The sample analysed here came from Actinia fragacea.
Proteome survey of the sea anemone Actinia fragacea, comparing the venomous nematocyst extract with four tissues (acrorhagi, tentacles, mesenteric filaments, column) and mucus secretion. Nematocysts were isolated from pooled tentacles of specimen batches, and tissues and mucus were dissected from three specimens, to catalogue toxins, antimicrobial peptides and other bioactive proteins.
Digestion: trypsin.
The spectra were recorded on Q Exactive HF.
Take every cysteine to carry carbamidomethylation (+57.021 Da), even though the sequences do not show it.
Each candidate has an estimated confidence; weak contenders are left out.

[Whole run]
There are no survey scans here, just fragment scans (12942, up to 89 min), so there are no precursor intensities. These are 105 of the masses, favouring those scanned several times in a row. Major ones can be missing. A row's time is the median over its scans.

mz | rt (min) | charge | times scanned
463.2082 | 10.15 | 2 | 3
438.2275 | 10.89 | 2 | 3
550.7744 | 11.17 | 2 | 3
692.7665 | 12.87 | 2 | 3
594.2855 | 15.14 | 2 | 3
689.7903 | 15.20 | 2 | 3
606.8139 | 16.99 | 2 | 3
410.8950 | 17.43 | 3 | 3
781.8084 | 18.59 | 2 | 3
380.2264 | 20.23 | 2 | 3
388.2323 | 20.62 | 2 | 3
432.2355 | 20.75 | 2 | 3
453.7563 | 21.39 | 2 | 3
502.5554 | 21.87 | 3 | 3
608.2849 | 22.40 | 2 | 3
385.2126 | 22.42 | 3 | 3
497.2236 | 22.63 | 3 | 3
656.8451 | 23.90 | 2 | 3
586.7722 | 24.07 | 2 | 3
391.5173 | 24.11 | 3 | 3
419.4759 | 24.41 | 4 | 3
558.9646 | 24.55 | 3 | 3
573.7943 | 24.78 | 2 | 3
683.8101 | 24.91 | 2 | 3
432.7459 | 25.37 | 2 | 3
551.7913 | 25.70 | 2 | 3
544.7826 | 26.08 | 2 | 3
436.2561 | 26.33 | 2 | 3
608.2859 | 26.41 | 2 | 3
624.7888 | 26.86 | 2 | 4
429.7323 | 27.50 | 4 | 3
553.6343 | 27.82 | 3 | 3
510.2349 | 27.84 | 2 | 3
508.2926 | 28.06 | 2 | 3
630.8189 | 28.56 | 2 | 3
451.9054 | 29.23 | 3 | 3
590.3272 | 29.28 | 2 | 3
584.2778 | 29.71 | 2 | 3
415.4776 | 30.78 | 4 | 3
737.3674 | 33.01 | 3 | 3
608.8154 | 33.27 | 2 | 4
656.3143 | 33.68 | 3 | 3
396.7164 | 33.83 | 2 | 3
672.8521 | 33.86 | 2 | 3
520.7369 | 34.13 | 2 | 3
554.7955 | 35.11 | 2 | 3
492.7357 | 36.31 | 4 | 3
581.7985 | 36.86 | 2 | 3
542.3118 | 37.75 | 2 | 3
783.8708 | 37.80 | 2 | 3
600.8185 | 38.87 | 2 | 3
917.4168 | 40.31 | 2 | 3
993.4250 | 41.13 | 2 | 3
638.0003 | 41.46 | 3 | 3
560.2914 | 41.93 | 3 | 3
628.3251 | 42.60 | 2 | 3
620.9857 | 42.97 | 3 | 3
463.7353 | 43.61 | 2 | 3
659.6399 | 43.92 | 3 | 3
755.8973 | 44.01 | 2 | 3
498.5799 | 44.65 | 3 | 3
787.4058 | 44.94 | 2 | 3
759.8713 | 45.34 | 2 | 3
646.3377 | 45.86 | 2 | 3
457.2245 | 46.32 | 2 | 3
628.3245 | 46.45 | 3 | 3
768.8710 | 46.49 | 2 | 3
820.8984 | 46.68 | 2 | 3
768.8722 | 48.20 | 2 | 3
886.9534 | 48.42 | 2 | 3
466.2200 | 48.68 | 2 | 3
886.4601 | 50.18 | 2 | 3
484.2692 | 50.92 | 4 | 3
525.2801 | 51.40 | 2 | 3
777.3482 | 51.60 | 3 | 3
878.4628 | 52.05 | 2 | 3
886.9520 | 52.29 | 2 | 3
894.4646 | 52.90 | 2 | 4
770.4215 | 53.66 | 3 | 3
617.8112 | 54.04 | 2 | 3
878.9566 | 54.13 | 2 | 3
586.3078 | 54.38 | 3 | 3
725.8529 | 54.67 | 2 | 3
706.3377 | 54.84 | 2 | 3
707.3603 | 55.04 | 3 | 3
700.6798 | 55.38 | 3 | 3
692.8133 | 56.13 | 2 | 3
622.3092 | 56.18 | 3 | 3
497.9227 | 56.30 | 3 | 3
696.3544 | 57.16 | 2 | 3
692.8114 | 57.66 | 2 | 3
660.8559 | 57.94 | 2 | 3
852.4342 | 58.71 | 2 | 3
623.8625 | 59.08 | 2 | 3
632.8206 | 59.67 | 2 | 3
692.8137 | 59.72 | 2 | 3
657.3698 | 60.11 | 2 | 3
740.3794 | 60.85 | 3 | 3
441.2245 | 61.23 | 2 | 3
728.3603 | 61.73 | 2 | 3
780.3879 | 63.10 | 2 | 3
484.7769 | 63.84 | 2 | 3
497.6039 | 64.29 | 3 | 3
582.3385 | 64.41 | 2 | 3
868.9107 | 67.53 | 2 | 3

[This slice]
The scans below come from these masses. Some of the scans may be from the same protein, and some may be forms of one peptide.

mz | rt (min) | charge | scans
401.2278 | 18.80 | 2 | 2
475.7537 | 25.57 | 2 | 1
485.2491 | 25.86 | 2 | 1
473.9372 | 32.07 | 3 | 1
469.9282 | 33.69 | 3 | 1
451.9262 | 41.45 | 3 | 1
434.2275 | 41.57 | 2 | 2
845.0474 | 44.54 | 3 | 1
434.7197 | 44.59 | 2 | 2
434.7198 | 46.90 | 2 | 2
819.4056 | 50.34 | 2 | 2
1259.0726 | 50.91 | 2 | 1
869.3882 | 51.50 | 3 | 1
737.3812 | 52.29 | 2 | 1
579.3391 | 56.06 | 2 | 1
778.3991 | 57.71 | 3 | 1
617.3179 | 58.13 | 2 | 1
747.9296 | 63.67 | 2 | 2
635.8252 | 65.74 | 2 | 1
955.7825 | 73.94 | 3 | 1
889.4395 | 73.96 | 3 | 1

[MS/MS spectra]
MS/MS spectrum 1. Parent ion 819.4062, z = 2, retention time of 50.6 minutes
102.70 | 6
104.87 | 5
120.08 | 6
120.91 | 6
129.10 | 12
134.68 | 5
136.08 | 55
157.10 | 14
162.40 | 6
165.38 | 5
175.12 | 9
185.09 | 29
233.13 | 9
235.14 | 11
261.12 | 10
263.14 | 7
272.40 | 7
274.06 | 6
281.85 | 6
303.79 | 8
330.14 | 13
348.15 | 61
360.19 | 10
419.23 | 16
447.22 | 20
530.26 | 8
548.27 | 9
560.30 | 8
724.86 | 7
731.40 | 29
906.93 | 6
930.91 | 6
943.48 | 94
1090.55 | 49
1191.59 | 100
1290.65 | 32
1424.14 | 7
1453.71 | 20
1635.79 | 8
Leading candidate: SPYVTFPDQEVTVR (90%)
Source protein: Nesprin-1-like (LOC116308019, A0A6P8J3K3, Actinia tenebrosa)
Explained peaks: imm F at 120.08 | imm Y at 136.08 | a2 at 157.10 | y1 at 175.12 | b2 at 185.09 | internal PY-CO at 233.13 | internal YV-CO at 235.14 | internal PY at 261.12 | internal YV at 263.14 | b3-H2O at 330.14 | b3 at 348.15 | internal PYV at 360.19 | a4 at 419.23 | b4 at 447.22 | b5-H2O at 530.26 | b5 at 548.27 | y6 at 731.40 | y8 at 943.48 | y9 at 1090.55 | y10 at 1191.59 | y11 at 1290.65 | y12 at 1453.71

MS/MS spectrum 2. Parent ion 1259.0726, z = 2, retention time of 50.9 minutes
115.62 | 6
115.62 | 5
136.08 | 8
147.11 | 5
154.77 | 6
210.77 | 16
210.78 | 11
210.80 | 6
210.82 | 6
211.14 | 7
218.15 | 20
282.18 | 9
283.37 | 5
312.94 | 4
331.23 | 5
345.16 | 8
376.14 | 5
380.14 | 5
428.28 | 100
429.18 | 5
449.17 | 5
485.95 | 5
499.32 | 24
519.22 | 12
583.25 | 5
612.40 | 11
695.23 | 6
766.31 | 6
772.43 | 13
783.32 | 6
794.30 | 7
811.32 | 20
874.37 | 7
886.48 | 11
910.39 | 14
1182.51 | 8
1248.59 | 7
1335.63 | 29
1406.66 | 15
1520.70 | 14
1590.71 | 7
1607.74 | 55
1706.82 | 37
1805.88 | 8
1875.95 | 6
Leading candidate: YESSMNVVSNASCTTNCLAPIAK (99%)
Source protein: Glyceraldehyde-3-phosphate dehydrogenase (LOC116300146, A0A6P8I9T7, Actinia tenebrosa)
Explained peaks: imm Y at 136.08 | y1 at 147.11 | internal PI at 211.14 | y2 at 218.15 | internal LAP at 282.18 | y3 at 331.23 | internal MNV at 345.16 | b3 at 380.14 | y4 at 428.28 | b4-H2O at 449.17 | y5 at 499.32 | y6 at 612.40 | b6-NH3 at 695.23 | y7 at 772.43 | a7 at 783.32 | b7-NH3 at 794.30 | b7 at 811.32 | y8 at 886.48 | b8 at 910.39 | b11 at 1182.51 | y11 at 1248.59 | y12 at 1335.63 | y13 at 1406.66 | y14 at 1520.70 | y15-NH3 at 1590.71 | y15 at 1607.74 | y16 at 1706.82 | y17 at 1805.88

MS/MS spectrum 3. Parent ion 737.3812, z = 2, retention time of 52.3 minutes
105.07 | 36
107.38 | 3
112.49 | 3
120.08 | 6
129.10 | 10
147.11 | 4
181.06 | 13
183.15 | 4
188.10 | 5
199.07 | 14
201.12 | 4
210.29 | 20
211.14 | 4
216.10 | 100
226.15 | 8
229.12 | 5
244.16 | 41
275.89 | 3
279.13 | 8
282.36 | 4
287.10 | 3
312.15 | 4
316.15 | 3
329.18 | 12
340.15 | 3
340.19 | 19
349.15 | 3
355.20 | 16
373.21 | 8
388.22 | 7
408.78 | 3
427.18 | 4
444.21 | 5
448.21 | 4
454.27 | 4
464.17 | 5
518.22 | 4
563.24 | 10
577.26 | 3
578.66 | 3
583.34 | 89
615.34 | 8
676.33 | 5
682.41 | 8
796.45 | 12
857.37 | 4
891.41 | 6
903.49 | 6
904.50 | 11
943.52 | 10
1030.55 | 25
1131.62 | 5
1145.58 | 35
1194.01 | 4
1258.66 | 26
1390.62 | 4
Leading candidate: SQLDSFNVPIEPK (99%)
Source protein: Nesprin-1-like (LOC116308019, A0A6P8J3K3, Actinia tenebrosa)
Explained peaks: imm F at 120.08 | y1-H2O at 129.10 | y1 at 147.11 | internal PI-CO at 183.15 | a2 at 188.10 | b2-NH3 at 199.07 | internal LD-CO at 201.12 | internal PI at 211.14 | b2 at 216.10 | y2-H2O at 226.15 | internal LD at 229.12 | y2 at 244.16 | b3-NH3 at 312.15 | internal LDS at 316.15 | b3 at 329.18 | internal PIE at 340.19 | internal SFN at 349.15 | y3-H2O at 355.20 | y3 at 373.21 | b4-NH3 at 427.18 | b4 at 444.21 | internal SFNV at 448.21 | internal DSFN at 464.17 | y5 at 583.34 | y6 at 682.41 | y7 at 796.45 | b8 at 891.41 | y8 at 943.52 | y9 at 1030.55 | y10 at 1145.58 | y11 at 1258.66

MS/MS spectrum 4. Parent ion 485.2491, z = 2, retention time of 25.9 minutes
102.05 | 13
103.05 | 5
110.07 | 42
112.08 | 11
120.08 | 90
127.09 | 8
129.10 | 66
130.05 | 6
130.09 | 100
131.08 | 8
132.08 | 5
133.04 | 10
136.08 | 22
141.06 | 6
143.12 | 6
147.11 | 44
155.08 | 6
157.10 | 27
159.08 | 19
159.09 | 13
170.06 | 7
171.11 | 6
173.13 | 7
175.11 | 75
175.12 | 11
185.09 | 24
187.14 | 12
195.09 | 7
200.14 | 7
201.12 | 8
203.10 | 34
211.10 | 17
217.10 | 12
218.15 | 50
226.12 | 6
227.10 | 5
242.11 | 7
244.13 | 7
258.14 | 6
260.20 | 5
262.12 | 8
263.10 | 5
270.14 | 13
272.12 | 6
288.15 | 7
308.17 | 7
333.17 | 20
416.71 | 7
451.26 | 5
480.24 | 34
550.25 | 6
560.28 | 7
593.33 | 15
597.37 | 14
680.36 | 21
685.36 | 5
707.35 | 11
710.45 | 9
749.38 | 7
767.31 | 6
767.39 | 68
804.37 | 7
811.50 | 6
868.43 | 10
Leading candidate: TTSSIFDAK (99%)
Source protein: Glyceraldehyde-3-phosphate dehydrogenase (LOC116300146, A0A6P8I9T7, Actinia tenebrosa)
Explained peaks: imm F at 120.08 | y1-H2O at 129.10 | y1-NH3 at 130.09 | y1 at 147.11 | a2 at 175.11 | b2-H2O at 185.09 | y2-H2O at 200.14 | y2-NH3 at 201.12 | b2 at 203.10 | y2 at 218.15 | internal FD at 263.10 | internal SSI-H2O at 270.14 | b3-H2O at 272.12 | internal SSI at 288.15 | y3 at 333.17 | y4 at 480.24 | y5 at 593.33 | y6 at 680.36 | y7-H2O at 749.38 | y7 at 767.39 | y8 at 868.43

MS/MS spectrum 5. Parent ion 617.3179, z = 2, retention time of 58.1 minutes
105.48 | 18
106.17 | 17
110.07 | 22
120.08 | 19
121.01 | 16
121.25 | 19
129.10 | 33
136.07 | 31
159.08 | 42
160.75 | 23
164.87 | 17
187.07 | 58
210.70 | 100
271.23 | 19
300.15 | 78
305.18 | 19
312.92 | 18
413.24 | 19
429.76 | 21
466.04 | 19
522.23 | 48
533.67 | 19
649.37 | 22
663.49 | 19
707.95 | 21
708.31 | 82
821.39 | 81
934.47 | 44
Leading candidate: DALLLWCQSK (99%)
Source protein: Spectrin beta chain (LOC116290061, A0A6P8HCV3, Actinia tenebrosa)
Explained peaks: y1-H2O at 129.10 | a2 at 159.08 | b2 at 187.07 | b3 at 300.15 | b4 at 413.24 | y4 at 522.23 | y5 at 708.31 | y6 at 821.39 | y7 at 934.47

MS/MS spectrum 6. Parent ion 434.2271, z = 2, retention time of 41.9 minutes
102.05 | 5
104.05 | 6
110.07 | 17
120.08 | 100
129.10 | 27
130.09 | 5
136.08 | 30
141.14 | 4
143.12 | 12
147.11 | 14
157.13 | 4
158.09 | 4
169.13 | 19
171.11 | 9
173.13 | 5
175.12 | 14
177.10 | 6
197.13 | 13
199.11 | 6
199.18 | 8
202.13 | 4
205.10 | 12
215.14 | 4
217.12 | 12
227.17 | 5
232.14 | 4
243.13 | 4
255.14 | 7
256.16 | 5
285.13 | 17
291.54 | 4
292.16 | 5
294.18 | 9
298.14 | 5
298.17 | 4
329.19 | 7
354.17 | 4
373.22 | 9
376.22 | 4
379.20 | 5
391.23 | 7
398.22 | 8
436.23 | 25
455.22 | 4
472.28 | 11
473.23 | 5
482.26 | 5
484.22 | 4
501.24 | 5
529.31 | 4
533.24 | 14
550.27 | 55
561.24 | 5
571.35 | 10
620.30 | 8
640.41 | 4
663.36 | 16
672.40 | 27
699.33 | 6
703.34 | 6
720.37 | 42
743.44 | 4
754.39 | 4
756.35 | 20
Leading candidate: FGINGFGR (99%)
Source protein: Glyceraldehyde-3-phosphate dehydrogenase (LOC116300146, A0A6P8I9T7, Actinia tenebrosa)
Explained peaks: imm F at 120.08 | internal GI-CO at 143.12 | y1-NH3 at 158.09 | internal GI at 171.11 | y1 at 175.12 | a2 at 177.10 | b2 at 205.10 | y2 at 232.14 | y3 at 379.20 | y4 at 436.23 | y5-NH3 at 533.24 | y5 at 550.27 | y6 at 663.36 | y7-NH3 at 703.34 | y7 at 720.37

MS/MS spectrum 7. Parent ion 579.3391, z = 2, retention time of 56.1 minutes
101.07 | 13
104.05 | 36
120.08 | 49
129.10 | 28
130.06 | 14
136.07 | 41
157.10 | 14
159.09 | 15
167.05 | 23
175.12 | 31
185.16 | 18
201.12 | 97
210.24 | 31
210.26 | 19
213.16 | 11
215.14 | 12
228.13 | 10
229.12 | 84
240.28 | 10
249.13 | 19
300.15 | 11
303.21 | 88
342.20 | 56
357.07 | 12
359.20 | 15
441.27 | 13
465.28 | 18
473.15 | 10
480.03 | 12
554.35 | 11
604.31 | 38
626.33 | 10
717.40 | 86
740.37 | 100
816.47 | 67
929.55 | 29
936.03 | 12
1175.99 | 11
Leading candidate: DLLVLWDKR (99%)
Source protein: Spectrin beta chain (LOC116290061, A0A6P8HCV3, Actinia tenebrosa)
Explained peaks: imm W at 159.09 | y1 at 175.12 | internal LV-CO at 185.16 | a2 at 201.12 | internal LV at 213.16 | b2 at 229.12 | y2 at 303.21 | b3 at 342.20 | y5^2+ at 359.20 | b4 at 441.27 | y7^2+ at 465.28 | b5 at 554.35 | y4 at 604.31 | y5 at 717.40 | y6 at 816.47 | y7 at 929.55

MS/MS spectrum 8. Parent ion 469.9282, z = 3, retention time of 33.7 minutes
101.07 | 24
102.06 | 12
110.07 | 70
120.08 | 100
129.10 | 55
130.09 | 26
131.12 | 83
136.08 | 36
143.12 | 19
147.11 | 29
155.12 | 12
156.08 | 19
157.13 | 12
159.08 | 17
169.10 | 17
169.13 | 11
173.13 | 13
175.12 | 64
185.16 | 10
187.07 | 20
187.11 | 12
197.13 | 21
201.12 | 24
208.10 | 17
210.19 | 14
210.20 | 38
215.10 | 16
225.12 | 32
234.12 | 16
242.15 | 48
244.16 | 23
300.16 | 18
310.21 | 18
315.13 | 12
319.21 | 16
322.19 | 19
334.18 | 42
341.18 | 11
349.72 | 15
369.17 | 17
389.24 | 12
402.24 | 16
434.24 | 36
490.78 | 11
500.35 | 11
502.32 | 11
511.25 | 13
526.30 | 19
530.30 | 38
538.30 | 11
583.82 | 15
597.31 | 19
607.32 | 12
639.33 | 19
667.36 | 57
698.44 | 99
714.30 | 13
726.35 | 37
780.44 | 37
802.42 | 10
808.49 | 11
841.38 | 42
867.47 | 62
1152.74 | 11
Leading candidate: LQDALSLHQLNR (99%)
Source protein: Spectrin beta chain (LOC116290061, A0A6P8HCV3, Actinia tenebrosa)
Explained peaks: imm Q at 101.07 | imm H at 110.07 | y1 at 175.12 | b2-NH3 at 225.12 | b2 at 242.15 | internal DAL at 300.16 | internal QDA at 315.13 | y5^2+ at 334.18 | y3 at 402.24 | y7^2+ at 434.24 | y8^2+ at 490.78 | y9^2+ at 526.30 | y4 at 530.30 | y10^2+ at 583.82 | y11-NH3^2+ at 639.33 | y5 at 667.36 | y6 at 780.44 | y7 at 867.47

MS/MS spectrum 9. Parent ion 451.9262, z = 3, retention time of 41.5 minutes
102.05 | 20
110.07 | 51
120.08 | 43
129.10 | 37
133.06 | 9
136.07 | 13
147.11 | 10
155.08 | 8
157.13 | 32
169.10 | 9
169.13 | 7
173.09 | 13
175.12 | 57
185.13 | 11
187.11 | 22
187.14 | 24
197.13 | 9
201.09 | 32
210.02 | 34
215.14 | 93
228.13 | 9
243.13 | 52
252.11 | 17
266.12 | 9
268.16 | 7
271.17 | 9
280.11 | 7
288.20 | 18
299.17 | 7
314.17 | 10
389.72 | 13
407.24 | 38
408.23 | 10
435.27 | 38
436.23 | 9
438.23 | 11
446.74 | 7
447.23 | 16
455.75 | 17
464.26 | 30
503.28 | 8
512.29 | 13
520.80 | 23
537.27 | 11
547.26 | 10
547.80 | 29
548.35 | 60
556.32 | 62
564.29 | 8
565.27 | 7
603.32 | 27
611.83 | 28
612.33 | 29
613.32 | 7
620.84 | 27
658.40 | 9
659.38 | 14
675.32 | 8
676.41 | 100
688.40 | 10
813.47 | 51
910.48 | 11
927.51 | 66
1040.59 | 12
Leading candidate: IEALNHQLFIR (99%)
Source protein: Spectrin beta chain (LOC116290061, A0A6P8HCV3, Actinia tenebrosa)
Explained peaks: imm E at 102.05 | imm H at 110.07 | imm F at 120.08 | internal AL-CO at 157.13 | internal EA-CO at 173.09 | y1 at 175.12 | internal AL at 185.13 | internal EA at 201.09 | a2 at 215.14 | internal LN at 228.13 | b2 at 243.13 | internal NH at 252.11 | internal HQ at 266.12 | y2-NH3 at 271.17 | y2 at 288.20 | internal ALN at 299.17 | b3 at 314.17 | y6^2+ at 407.24 | y3 at 435.27 | internal ALNH at 436.23 | y7-NH3^2+ at 455.75 | y7^2+ at 464.26 | y8-NH3^2+ at 512.29 | y8^2+ at 520.80 | y9-NH3^2+ at 547.80 | y4 at 548.35 | y9^2+ at 556.32 | y10-H2O^2+ at 611.83 | y10-NH3^2+ at 612.33 | y10^2+ at 620.84 | y5-NH3 at 659.38 | y5 at 676.41 | y6 at 813.47 | y7-NH3 at 910.48 | y7 at 927.51 | y8 at 1040.59

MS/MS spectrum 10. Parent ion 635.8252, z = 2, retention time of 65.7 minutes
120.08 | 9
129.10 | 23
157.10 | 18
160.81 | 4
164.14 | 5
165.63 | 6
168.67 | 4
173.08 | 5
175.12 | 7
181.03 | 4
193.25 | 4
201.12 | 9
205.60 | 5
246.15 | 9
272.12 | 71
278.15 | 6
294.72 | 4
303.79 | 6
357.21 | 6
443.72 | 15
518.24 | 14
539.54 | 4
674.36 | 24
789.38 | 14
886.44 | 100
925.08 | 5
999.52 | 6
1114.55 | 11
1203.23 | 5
Leading candidate: GVDLPDWLEAR (99%)
Source protein: Nesprin-1-like (LOC116308019, A0A6P8J3K3, Actinia tenebrosa)
Explained peaks: a2 at 129.10 | b2 at 157.10 | y1 at 175.12 | y2 at 246.15 | b3 at 272.12 | y7^2+ at 443.72 | y5 at 674.36 | y6 at 789.38 | y7 at 886.44 | y8 at 999.52 | y9 at 1114.55

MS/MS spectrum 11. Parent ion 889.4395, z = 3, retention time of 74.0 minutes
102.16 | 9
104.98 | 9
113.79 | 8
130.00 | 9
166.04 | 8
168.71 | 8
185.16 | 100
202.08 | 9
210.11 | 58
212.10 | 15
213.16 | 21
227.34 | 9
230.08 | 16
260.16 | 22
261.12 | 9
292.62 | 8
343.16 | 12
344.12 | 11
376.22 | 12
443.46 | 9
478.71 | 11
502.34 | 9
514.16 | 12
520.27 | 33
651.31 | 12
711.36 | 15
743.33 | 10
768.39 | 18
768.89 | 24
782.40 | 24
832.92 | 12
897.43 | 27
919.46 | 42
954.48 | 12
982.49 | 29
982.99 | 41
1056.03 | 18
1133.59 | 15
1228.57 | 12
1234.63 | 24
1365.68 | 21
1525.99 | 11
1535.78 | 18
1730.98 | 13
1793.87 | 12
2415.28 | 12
Leading candidate: VINDNFGIEEGLMTTIHAYTATQK (99%)
Source protein: Glyceraldehyde-3-phosphate dehydrogenase (LOC116300146, A0A6P8I9T7, Actinia tenebrosa)
Explained peaks: a2 at 185.16 | internal ND-CO at 202.08 | b2 at 213.16 | internal ND at 230.08 | internal IND at 343.16 | internal NDN at 344.12 | y3 at 376.22 | y6 at 711.36 | b7-NH3 at 743.33 | y14^2+ at 768.39 | y14^2+ 13C at 768.89 | y7 at 782.40 | y15^2+ at 832.92 | y16^2+ at 897.43 | y8 at 919.46 | y18^2+ at 982.49 | y18^2+ 13C at 982.99 | y19^2+ at 1056.03 | y10 at 1133.59 | y11 at 1234.63 | y12 at 1365.68 | y14 at 1535.78 | y16 at 1793.87

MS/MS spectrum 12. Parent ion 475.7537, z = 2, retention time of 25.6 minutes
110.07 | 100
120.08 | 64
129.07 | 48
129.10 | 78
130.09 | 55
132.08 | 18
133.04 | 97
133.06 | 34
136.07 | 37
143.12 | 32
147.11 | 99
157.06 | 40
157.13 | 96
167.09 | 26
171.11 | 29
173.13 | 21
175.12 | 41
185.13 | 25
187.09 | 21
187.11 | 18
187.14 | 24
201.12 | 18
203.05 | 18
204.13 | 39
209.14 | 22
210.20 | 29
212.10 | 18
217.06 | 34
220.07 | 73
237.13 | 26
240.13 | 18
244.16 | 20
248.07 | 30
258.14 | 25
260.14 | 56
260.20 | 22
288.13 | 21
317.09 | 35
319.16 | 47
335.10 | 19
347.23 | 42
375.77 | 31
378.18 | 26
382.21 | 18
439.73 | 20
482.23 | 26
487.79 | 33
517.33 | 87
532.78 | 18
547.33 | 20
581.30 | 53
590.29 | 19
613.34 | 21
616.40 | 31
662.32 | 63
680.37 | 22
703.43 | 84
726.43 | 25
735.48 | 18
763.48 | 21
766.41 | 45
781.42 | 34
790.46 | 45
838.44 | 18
Leading candidate: CSSVGLSIK (99%)
Source protein: dCMP deaminase (LOC116286849, A0A6P8H1R2, Actinia tenebrosa)
Explained peaks: y1-H2O at 129.10 | y1-NH3 at 130.09 | a1 at 133.04 | y1 at 147.11 | a2 at 220.07 | internal GLS-H2O at 240.13 | b2 at 248.07 | internal GLS at 258.14 | y2 at 260.20 | b3-H2O at 317.09 | b3 at 335.10 | y3 at 347.23 | y5 at 517.33 | y6 at 616.40 | y7 at 703.43 | y8 at 790.46
Another precursor seems to contribute: LGTVVSGYR (2+, m/z 476.27): b2 at 171.11 | y1 at 175.12 | y4 at 482.23 | y5 at 581.30 | y6 at 680.37 | y7 at 781.42 | y8 at 838.44

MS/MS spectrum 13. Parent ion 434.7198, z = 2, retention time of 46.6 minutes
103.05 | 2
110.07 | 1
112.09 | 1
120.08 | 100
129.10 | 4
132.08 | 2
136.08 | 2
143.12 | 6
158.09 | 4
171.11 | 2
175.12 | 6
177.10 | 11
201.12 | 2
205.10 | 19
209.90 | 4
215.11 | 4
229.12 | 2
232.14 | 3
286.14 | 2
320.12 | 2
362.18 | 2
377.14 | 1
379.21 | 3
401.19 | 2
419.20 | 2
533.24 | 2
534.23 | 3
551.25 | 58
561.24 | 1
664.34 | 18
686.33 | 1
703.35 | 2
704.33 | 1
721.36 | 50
Against scan 6, this peptide measures about 0.99 Da heavier. The peaks in common include scan 6's b2, y1, y2 and y3. Moved by the same mass: that scan's y5 to 551.25, y6 to 664.34, y7 to 721.36.
Leading candidate: FGIN[Deamidated]GFGR (98%)
Source protein: Glyceraldehyde-3-phosphate dehydrogenase (LOC116300146, A0A6P8I9T7, Actinia tenebrosa)
Explained peaks: imm R-NH3 at 112.09 | imm F at 120.08 | internal GI-CO at 143.12 | y1-NH3 at 158.09 | internal GI at 171.11 | y1 at 175.12 | a2 at 177.10 | internal IN[Deamidated]-CO at 201.12 | b2 at 205.10 | y2-NH3 at 215.11 | internal IN[Deamidated] at 229.12 | y2 at 232.14 | internal GIN[Deamidated] at 286.14 | internal N[Deamidated]GF at 320.12 | y3-NH3 at 362.18 | internal N[Deamidated]GFG at 377.14 | y3 at 379.21 | y4-NH3 at 419.20 | y5-NH3 at 534.23 | y5 at 551.25 | y6 at 664.34 | y7-NH3 at 704.33 | y7 at 721.36

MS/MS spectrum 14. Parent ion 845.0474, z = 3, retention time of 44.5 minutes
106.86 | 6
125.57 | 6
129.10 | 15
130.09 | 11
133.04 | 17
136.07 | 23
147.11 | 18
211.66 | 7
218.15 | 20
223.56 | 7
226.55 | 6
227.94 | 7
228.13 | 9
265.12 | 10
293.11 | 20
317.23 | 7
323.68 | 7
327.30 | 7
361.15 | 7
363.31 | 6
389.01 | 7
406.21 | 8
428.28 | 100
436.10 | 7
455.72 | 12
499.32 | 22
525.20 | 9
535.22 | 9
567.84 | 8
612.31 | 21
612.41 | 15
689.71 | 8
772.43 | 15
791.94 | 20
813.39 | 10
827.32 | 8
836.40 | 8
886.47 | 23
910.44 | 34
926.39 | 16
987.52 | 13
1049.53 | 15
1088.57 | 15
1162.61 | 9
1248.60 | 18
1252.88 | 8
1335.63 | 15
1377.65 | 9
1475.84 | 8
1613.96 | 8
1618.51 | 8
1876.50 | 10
Relative to scan 2, the neutral mass is about 15.99 Da heavier. Shared peaks include that scan's y2, y4, y5, y6, y7, y8, y11 and y12. Moved by the same mass: that scan's b7 to 827.32, b8 to 926.39.
Leading candidate: YESSM[Oxidation]NVVSNASCTTNCLAPIAK (99%)
Source protein: Glyceraldehyde-3-phosphate dehydrogenase (LOC116300146, A0A6P8I9T7, Actinia tenebrosa)
Explained peaks: y1-H2O at 129.10 | y1-NH3 at 130.09 | imm C(cam) at 133.04 | imm Y at 136.07 | y1 at 147.11 | y2 at 218.15 | a2 at 265.12 | b2 at 293.11 | internal M[Oxidation]NV at 361.15 | y4 at 428.28 | y5 at 499.32 | y6 at 612.41 | y7 at 772.43 | b7 at 827.32 | y8 at 886.47 | b8 at 926.39 | y9 at 987.52 | y10 at 1088.57 | y11 at 1248.60 | y12 at 1335.63

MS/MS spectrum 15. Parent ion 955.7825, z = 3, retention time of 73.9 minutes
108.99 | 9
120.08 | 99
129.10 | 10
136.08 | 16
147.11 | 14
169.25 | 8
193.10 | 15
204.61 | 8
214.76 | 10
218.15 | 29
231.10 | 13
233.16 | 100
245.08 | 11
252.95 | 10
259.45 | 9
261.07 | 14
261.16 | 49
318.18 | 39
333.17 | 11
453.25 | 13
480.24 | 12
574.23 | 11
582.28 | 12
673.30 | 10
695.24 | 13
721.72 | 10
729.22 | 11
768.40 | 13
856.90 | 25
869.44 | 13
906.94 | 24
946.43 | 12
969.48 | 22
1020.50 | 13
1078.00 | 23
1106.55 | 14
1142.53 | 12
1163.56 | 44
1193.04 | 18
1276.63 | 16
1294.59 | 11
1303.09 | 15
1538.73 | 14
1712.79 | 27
Compared with scan 4, this peptide measures about 1895.84 Da heavier. Shared peaks include that scan's y1, y2, y3 and y4.
Leading candidate: FLGYTEDEVVSSDFIGHTTSSIFDAK (90%)
Source protein: Glyceraldehyde-3-phosphate dehydrogenase (LOC116300146, A0A6P8I9T7, Actinia tenebrosa)
Explained peaks: imm F at 120.08 | y1-H2O at 129.10 | imm Y at 136.08 | y1 at 147.11 | y2 at 218.15 | internal TE at 231.10 | a2 at 233.16 | internal ED at 245.08 | b2 at 261.16 | b3 at 318.18 | y3 at 333.17 | y4 at 480.24 | b5 at 582.28 | y16^2+ at 856.90 | y9 at 969.48 | y19^2+ at 1020.50 | y20^2+ at 1078.00 | y10 at 1106.55 | y21^2+ at 1142.53 | y11 at 1163.56 | y22^2+ at 1193.04 | y12 at 1276.63 | y24-NH3^2+ at 1294.59 | y24^2+ at 1303.09 | y14 at 1538.73 | y16 at 1712.79

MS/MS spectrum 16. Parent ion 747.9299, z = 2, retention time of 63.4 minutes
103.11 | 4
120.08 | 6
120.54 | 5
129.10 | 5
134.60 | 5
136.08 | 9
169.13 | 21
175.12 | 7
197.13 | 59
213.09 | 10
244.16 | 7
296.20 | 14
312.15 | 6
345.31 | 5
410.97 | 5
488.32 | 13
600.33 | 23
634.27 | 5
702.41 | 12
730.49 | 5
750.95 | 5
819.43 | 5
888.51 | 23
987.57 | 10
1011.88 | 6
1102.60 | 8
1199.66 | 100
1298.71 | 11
Leading candidate: VPVPDVSVVDLTVR (99%)
Source protein: Glyceraldehyde-3-phosphate dehydrogenase (LOC116300146, A0A6P8I9T7, Actinia tenebrosa)
Explained peaks: a2 at 169.13 | y1 at 175.12 | b2 at 197.13 | internal PD at 213.09 | b3 at 296.20 | internal VPD at 312.15 | y4 at 488.32 | y11^2+ at 600.33 | y6 at 702.41 | y8 at 888.51 | y9 at 987.57 | y10 at 1102.60 | y11 at 1199.66 | y12 at 1298.71

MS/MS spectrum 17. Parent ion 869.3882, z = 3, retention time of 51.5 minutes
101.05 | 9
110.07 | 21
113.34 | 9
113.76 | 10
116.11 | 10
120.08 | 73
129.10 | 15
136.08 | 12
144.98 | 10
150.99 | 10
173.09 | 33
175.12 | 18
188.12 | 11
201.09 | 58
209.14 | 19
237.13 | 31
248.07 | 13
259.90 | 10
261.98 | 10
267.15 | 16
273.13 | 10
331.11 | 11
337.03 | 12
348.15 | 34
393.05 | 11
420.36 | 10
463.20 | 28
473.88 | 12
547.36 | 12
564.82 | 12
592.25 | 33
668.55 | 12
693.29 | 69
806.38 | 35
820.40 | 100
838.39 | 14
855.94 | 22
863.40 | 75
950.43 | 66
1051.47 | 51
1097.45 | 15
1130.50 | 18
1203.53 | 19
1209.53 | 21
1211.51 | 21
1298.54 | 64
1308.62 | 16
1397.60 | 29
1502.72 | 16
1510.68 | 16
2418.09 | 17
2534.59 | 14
Leading candidate: AEFFDKDN[Ammonia-loss]KMVSCTSGLTECQR (25%)
Source protein: Uncharacterized protein LOC116299336 (LOC116299336, A0A6P8I9C2, Actinia tenebrosa), if the peptide is right
Explained peaks: imm F at 120.08 | a2 at 173.09 | y1 at 175.12 | b2 at 201.09 | internal SC at 248.07 | b3 at 348.15 | y3 at 463.20 | y4 at 592.25 | y5 at 693.29 | y6 at 806.38 | y7 at 863.40 | y8 at 950.43 | y9 at 1051.47 | y20^2+ at 1203.53 | b10 at 1209.53 | y10 at 1211.51 | y11 at 1298.54 | y12 at 1397.60

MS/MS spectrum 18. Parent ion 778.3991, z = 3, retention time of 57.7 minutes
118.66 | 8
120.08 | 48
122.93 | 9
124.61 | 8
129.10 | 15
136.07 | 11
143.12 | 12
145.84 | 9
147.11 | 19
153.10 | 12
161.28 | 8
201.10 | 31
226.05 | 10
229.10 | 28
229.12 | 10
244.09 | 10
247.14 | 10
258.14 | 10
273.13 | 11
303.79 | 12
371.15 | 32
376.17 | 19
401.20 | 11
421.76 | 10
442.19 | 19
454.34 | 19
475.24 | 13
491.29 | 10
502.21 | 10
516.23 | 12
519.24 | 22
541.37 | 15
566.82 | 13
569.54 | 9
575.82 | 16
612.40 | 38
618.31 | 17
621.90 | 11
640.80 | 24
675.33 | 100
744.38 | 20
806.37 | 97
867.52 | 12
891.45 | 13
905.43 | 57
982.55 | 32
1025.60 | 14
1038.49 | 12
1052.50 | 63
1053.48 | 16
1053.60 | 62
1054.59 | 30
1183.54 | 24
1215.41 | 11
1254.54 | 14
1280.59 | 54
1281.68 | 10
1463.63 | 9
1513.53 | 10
Leading candidate: KVIISAPSADAPMFVMGVNEEK (99%)
Source protein: Glyceraldehyde-3-phosphate dehydrogenase (LOC116300146, A0A6P8I9T7, Actinia tenebrosa)
Explained peaks: imm F at 120.08 | y1-H2O at 129.10 | y1 at 147.11 | internal PM-CO at 201.10 | internal PM at 229.10 | internal NE at 244.09 | internal FV at 247.14 | y2-H2O at 258.14 | internal PSAD at 371.15 | internal PMF at 376.17 | internal PSADA at 442.19 | b4 at 454.34 | internal PMFV at 475.24 | y4-NH3 at 502.21 | y4 at 519.24 | b5 at 541.37 | b12-H2O^2+ at 566.82 | b12^2+ at 575.82 | b6 at 612.40 | y5 at 618.31 | y11^2+ at 640.80 | y6 at 675.33 | y7 at 806.37 | b9 at 867.52 | y8 at 905.43 | b10 at 982.55 | y9 at 1052.50 | y10 at 1183.54 | y11 at 1280.59 | b13 at 1281.68

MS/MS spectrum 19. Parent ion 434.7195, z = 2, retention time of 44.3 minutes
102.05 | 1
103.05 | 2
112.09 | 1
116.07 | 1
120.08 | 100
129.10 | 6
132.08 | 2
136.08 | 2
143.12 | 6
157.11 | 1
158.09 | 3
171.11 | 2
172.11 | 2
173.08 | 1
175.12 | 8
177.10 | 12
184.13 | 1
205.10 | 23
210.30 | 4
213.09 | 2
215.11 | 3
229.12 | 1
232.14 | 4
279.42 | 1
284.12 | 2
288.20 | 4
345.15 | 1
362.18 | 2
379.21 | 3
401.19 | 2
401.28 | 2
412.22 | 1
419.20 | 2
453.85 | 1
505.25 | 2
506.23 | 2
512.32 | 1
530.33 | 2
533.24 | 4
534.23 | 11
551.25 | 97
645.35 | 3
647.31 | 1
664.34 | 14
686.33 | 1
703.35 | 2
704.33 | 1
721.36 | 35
The same precursor as scan 13, but 2 min earlier. The peaks in common include that scan's b2, y1, y2, y3, y5, y6 and y7.
Leading candidate: FGIN[Deamidated]GFGR (95%)
Source protein: Glyceraldehyde-3-phosphate dehydrogenase (LOC116300146, A0A6P8I9T7, Actinia tenebrosa)
Explained peaks: imm R-NH3 at 112.09 | imm F at 120.08 | internal GI-CO at 143.12 | y1-H2O at 157.11 | y1-NH3 at 158.09 | internal GI at 171.11 | y1 at 175.12 | a2 at 177.10 | b2 at 205.10 | y2-NH3 at 215.11 | internal IN[Deamidated] at 229.12 | y2 at 232.14 | y3-NH3 at 362.18 | y3 at 379.21 | y4-NH3 at 419.20 | y5-NH3 at 534.23 | y5 at 551.25 | y6-NH3 at 647.31 | y6 at 664.34 | y7-NH3 at 704.33 | y7 at 721.36

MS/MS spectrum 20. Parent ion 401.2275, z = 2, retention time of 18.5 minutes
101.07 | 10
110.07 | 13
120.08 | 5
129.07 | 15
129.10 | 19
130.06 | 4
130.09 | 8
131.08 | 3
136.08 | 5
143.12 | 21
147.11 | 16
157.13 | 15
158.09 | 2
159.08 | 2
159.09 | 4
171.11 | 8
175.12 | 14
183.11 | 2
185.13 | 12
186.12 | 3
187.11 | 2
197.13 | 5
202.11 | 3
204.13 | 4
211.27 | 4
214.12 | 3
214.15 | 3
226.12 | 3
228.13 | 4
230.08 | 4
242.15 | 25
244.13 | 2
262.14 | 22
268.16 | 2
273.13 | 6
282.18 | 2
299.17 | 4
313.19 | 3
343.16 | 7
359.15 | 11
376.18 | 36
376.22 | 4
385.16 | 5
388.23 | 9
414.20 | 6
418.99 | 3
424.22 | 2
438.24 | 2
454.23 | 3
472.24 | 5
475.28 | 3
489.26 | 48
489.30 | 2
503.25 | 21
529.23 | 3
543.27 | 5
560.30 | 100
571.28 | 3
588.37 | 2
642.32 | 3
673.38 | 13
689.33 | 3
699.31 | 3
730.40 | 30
Leading candidate: AGLALNDK (99%)
Source protein: Glyceraldehyde-3-phosphate dehydrogenase (LOC116300146, A0A6P8I9T7, Actinia tenebrosa)
Explained peaks: a2 at 101.07 | b2 at 129.07 | y1-H2O at 129.10 | y1-NH3 at 130.09 | internal GL-CO at 143.12 | y1 at 147.11 | internal LA-CO at 157.13 | internal GL at 171.11 | internal LA at 185.13 | a3 at 214.15 | internal LN at 228.13 | internal ND at 230.08 | b3 at 242.15 | y2-H2O at 244.13 | y2 at 262.14 | internal ALN at 299.17 | b4 at 313.19 | internal LND at 343.16 | y3-NH3 at 359.15 | y3 at 376.18 | internal ALND at 414.20 | y4-NH3 at 472.24 | y4 at 489.26 | y5-NH3 at 543.27 | y5 at 560.30 | y6 at 673.38 | y7 at 730.40

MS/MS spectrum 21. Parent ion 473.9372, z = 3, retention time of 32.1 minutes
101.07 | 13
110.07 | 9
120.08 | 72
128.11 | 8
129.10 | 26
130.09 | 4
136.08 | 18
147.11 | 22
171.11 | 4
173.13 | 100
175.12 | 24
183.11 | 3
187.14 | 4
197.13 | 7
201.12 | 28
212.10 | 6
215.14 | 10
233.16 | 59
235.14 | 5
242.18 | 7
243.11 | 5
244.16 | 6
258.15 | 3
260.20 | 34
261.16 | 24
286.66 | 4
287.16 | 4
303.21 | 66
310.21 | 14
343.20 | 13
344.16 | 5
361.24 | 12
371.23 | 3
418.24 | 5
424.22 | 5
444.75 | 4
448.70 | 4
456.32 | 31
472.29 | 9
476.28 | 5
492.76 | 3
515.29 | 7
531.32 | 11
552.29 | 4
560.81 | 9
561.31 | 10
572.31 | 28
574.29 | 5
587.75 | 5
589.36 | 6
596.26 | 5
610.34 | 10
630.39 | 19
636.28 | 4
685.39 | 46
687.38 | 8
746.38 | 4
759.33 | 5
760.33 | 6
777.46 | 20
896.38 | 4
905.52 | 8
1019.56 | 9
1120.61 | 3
Leading candidate: TVVTNQFVLDKR (99%)
Source protein: Nesprin-1-like (LOC116308019, A0A6P8J3K3, Actinia tenebrosa)
Explained peaks: imm Q at 101.07 | imm F at 120.08 | a2 at 173.13 | y1 at 175.12 | b2-H2O at 183.11 | b2 at 201.12 | internal NQ at 243.11 | y2 at 303.21 | internal TNQ at 344.16 | y3 at 418.24 | y7-NH3^2+ at 444.75 | y4 at 531.32 | y9-NH3^2+ at 552.29 | y9^2+ at 560.81 | y9^2+ 13C at 561.31 | y10^2+ at 610.34 | y5 at 630.39 | y6 at 777.46 | y7 at 905.52 | y8 at 1019.56 | y9 at 1120.61

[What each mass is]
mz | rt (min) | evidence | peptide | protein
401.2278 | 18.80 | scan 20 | AGLALNDK | Glyceraldehyde-3-phosphate dehydrogenase (A0A6P8I9T7)
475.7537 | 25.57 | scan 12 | CSSVGLSIK | dCMP deaminase (A0A6P8H1R2)
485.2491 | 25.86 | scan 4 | TTSSIFDAK | Glyceraldehyde-3-phosphate dehydrogenase (A0A6P8I9T7)
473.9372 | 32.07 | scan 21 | TVVTNQFVLDKR | Nesprin-1-like (A0A6P8J3K3)
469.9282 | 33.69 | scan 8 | LQDALSLHQLNR | Spectrin beta chain (A0A6P8HCV3)
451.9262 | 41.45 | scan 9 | IEALNHQLFIR | Spectrin beta chain (A0A6P8HCV3)
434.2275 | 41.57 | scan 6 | FGINGFGR | Glyceraldehyde-3-phosphate dehydrogenase (A0A6P8I9T7)
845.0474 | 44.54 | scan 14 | YESSM[Oxidation]NVVSNASCTTNCLAPIAK | Glyceraldehyde-3-phosphate dehydrogenase (A0A6P8I9T7)
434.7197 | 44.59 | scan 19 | FGIN[Deamidated]GFGR | Glyceraldehyde-3-phosphate dehydrogenase (A0A6P8I9T7)
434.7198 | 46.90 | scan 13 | FGIN[Deamidated]GFGR | Glyceraldehyde-3-phosphate dehydrogenase (A0A6P8I9T7)
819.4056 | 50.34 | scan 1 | SPYVTFPDQEVTVR | Nesprin-1-like (A0A6P8J3K3)
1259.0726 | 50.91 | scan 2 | YESSMNVVSNASCTTNCLAPIAK | Glyceraldehyde-3-phosphate dehydrogenase (A0A6P8I9T7)
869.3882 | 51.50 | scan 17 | AEFFDKDN[Ammonia-loss]KMVSCTSGLTECQR (only a guess) | Uncharacterized protein LOC116299336 (A0A6P8I9C2), if the peptide is right
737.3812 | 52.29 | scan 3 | SQLDSFNVPIEPK | Nesprin-1-like (A0A6P8J3K3)
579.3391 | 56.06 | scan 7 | DLLVLWDKR | Spectrin beta chain (A0A6P8HCV3)
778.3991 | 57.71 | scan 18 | KVIISAPSADAPMFVMGVNEEK | Glyceraldehyde-3-phosphate dehydrogenase (A0A6P8I9T7)
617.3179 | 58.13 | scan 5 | DALLLWCQSK | Spectrin beta chain (A0A6P8HCV3)
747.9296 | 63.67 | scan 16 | VPVPDVSVVDLTVR | Glyceraldehyde-3-phosphate dehydrogenase (A0A6P8I9T7)
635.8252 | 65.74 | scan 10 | GVDLPDWLEAR | Nesprin-1-like (A0A6P8J3K3)
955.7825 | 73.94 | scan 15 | FLGYTEDEVVSSDFIGHTTSSIFDAK | Glyceraldehyde-3-phosphate dehydrogenase (A0A6P8I9T7)
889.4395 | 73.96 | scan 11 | VINDNFGIEEGLMTTIHAYTATQK | Glyceraldehyde-3-phosphate dehydrogenase (A0A6P8I9T7)

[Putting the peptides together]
- Scans 1, 3, 10 and 21: 4 peptides of Nesprin-1-like (LOC116308019, A0A6P8J3K3, Actinia tenebrosa). These scans cover residues 2532-2543, 2568-2580, 2987-2997 and 3710-3723 of its 13081 residues.
- Scans 2, 4, 6, 11, 13, 14, 15, 16, 18, 19 and 20: 8 peptides of Glyceraldehyde-3-phosphate dehydrogenase (LOC116300146, A0A6P8I9T7, Actinia tenebrosa). These scans cover residues 5-12, 117-185, 234-247 and 273-306 of its 335 residues.
- Scans 5, 7, 8 and 9: 4 peptides of Spectrin beta chain (LOC116290061, A0A6P8HCV3, Actinia tenebrosa). These scans cover residues 214-223, 883-894, 1198-1206 and 1211-1221 of its 2363 residues.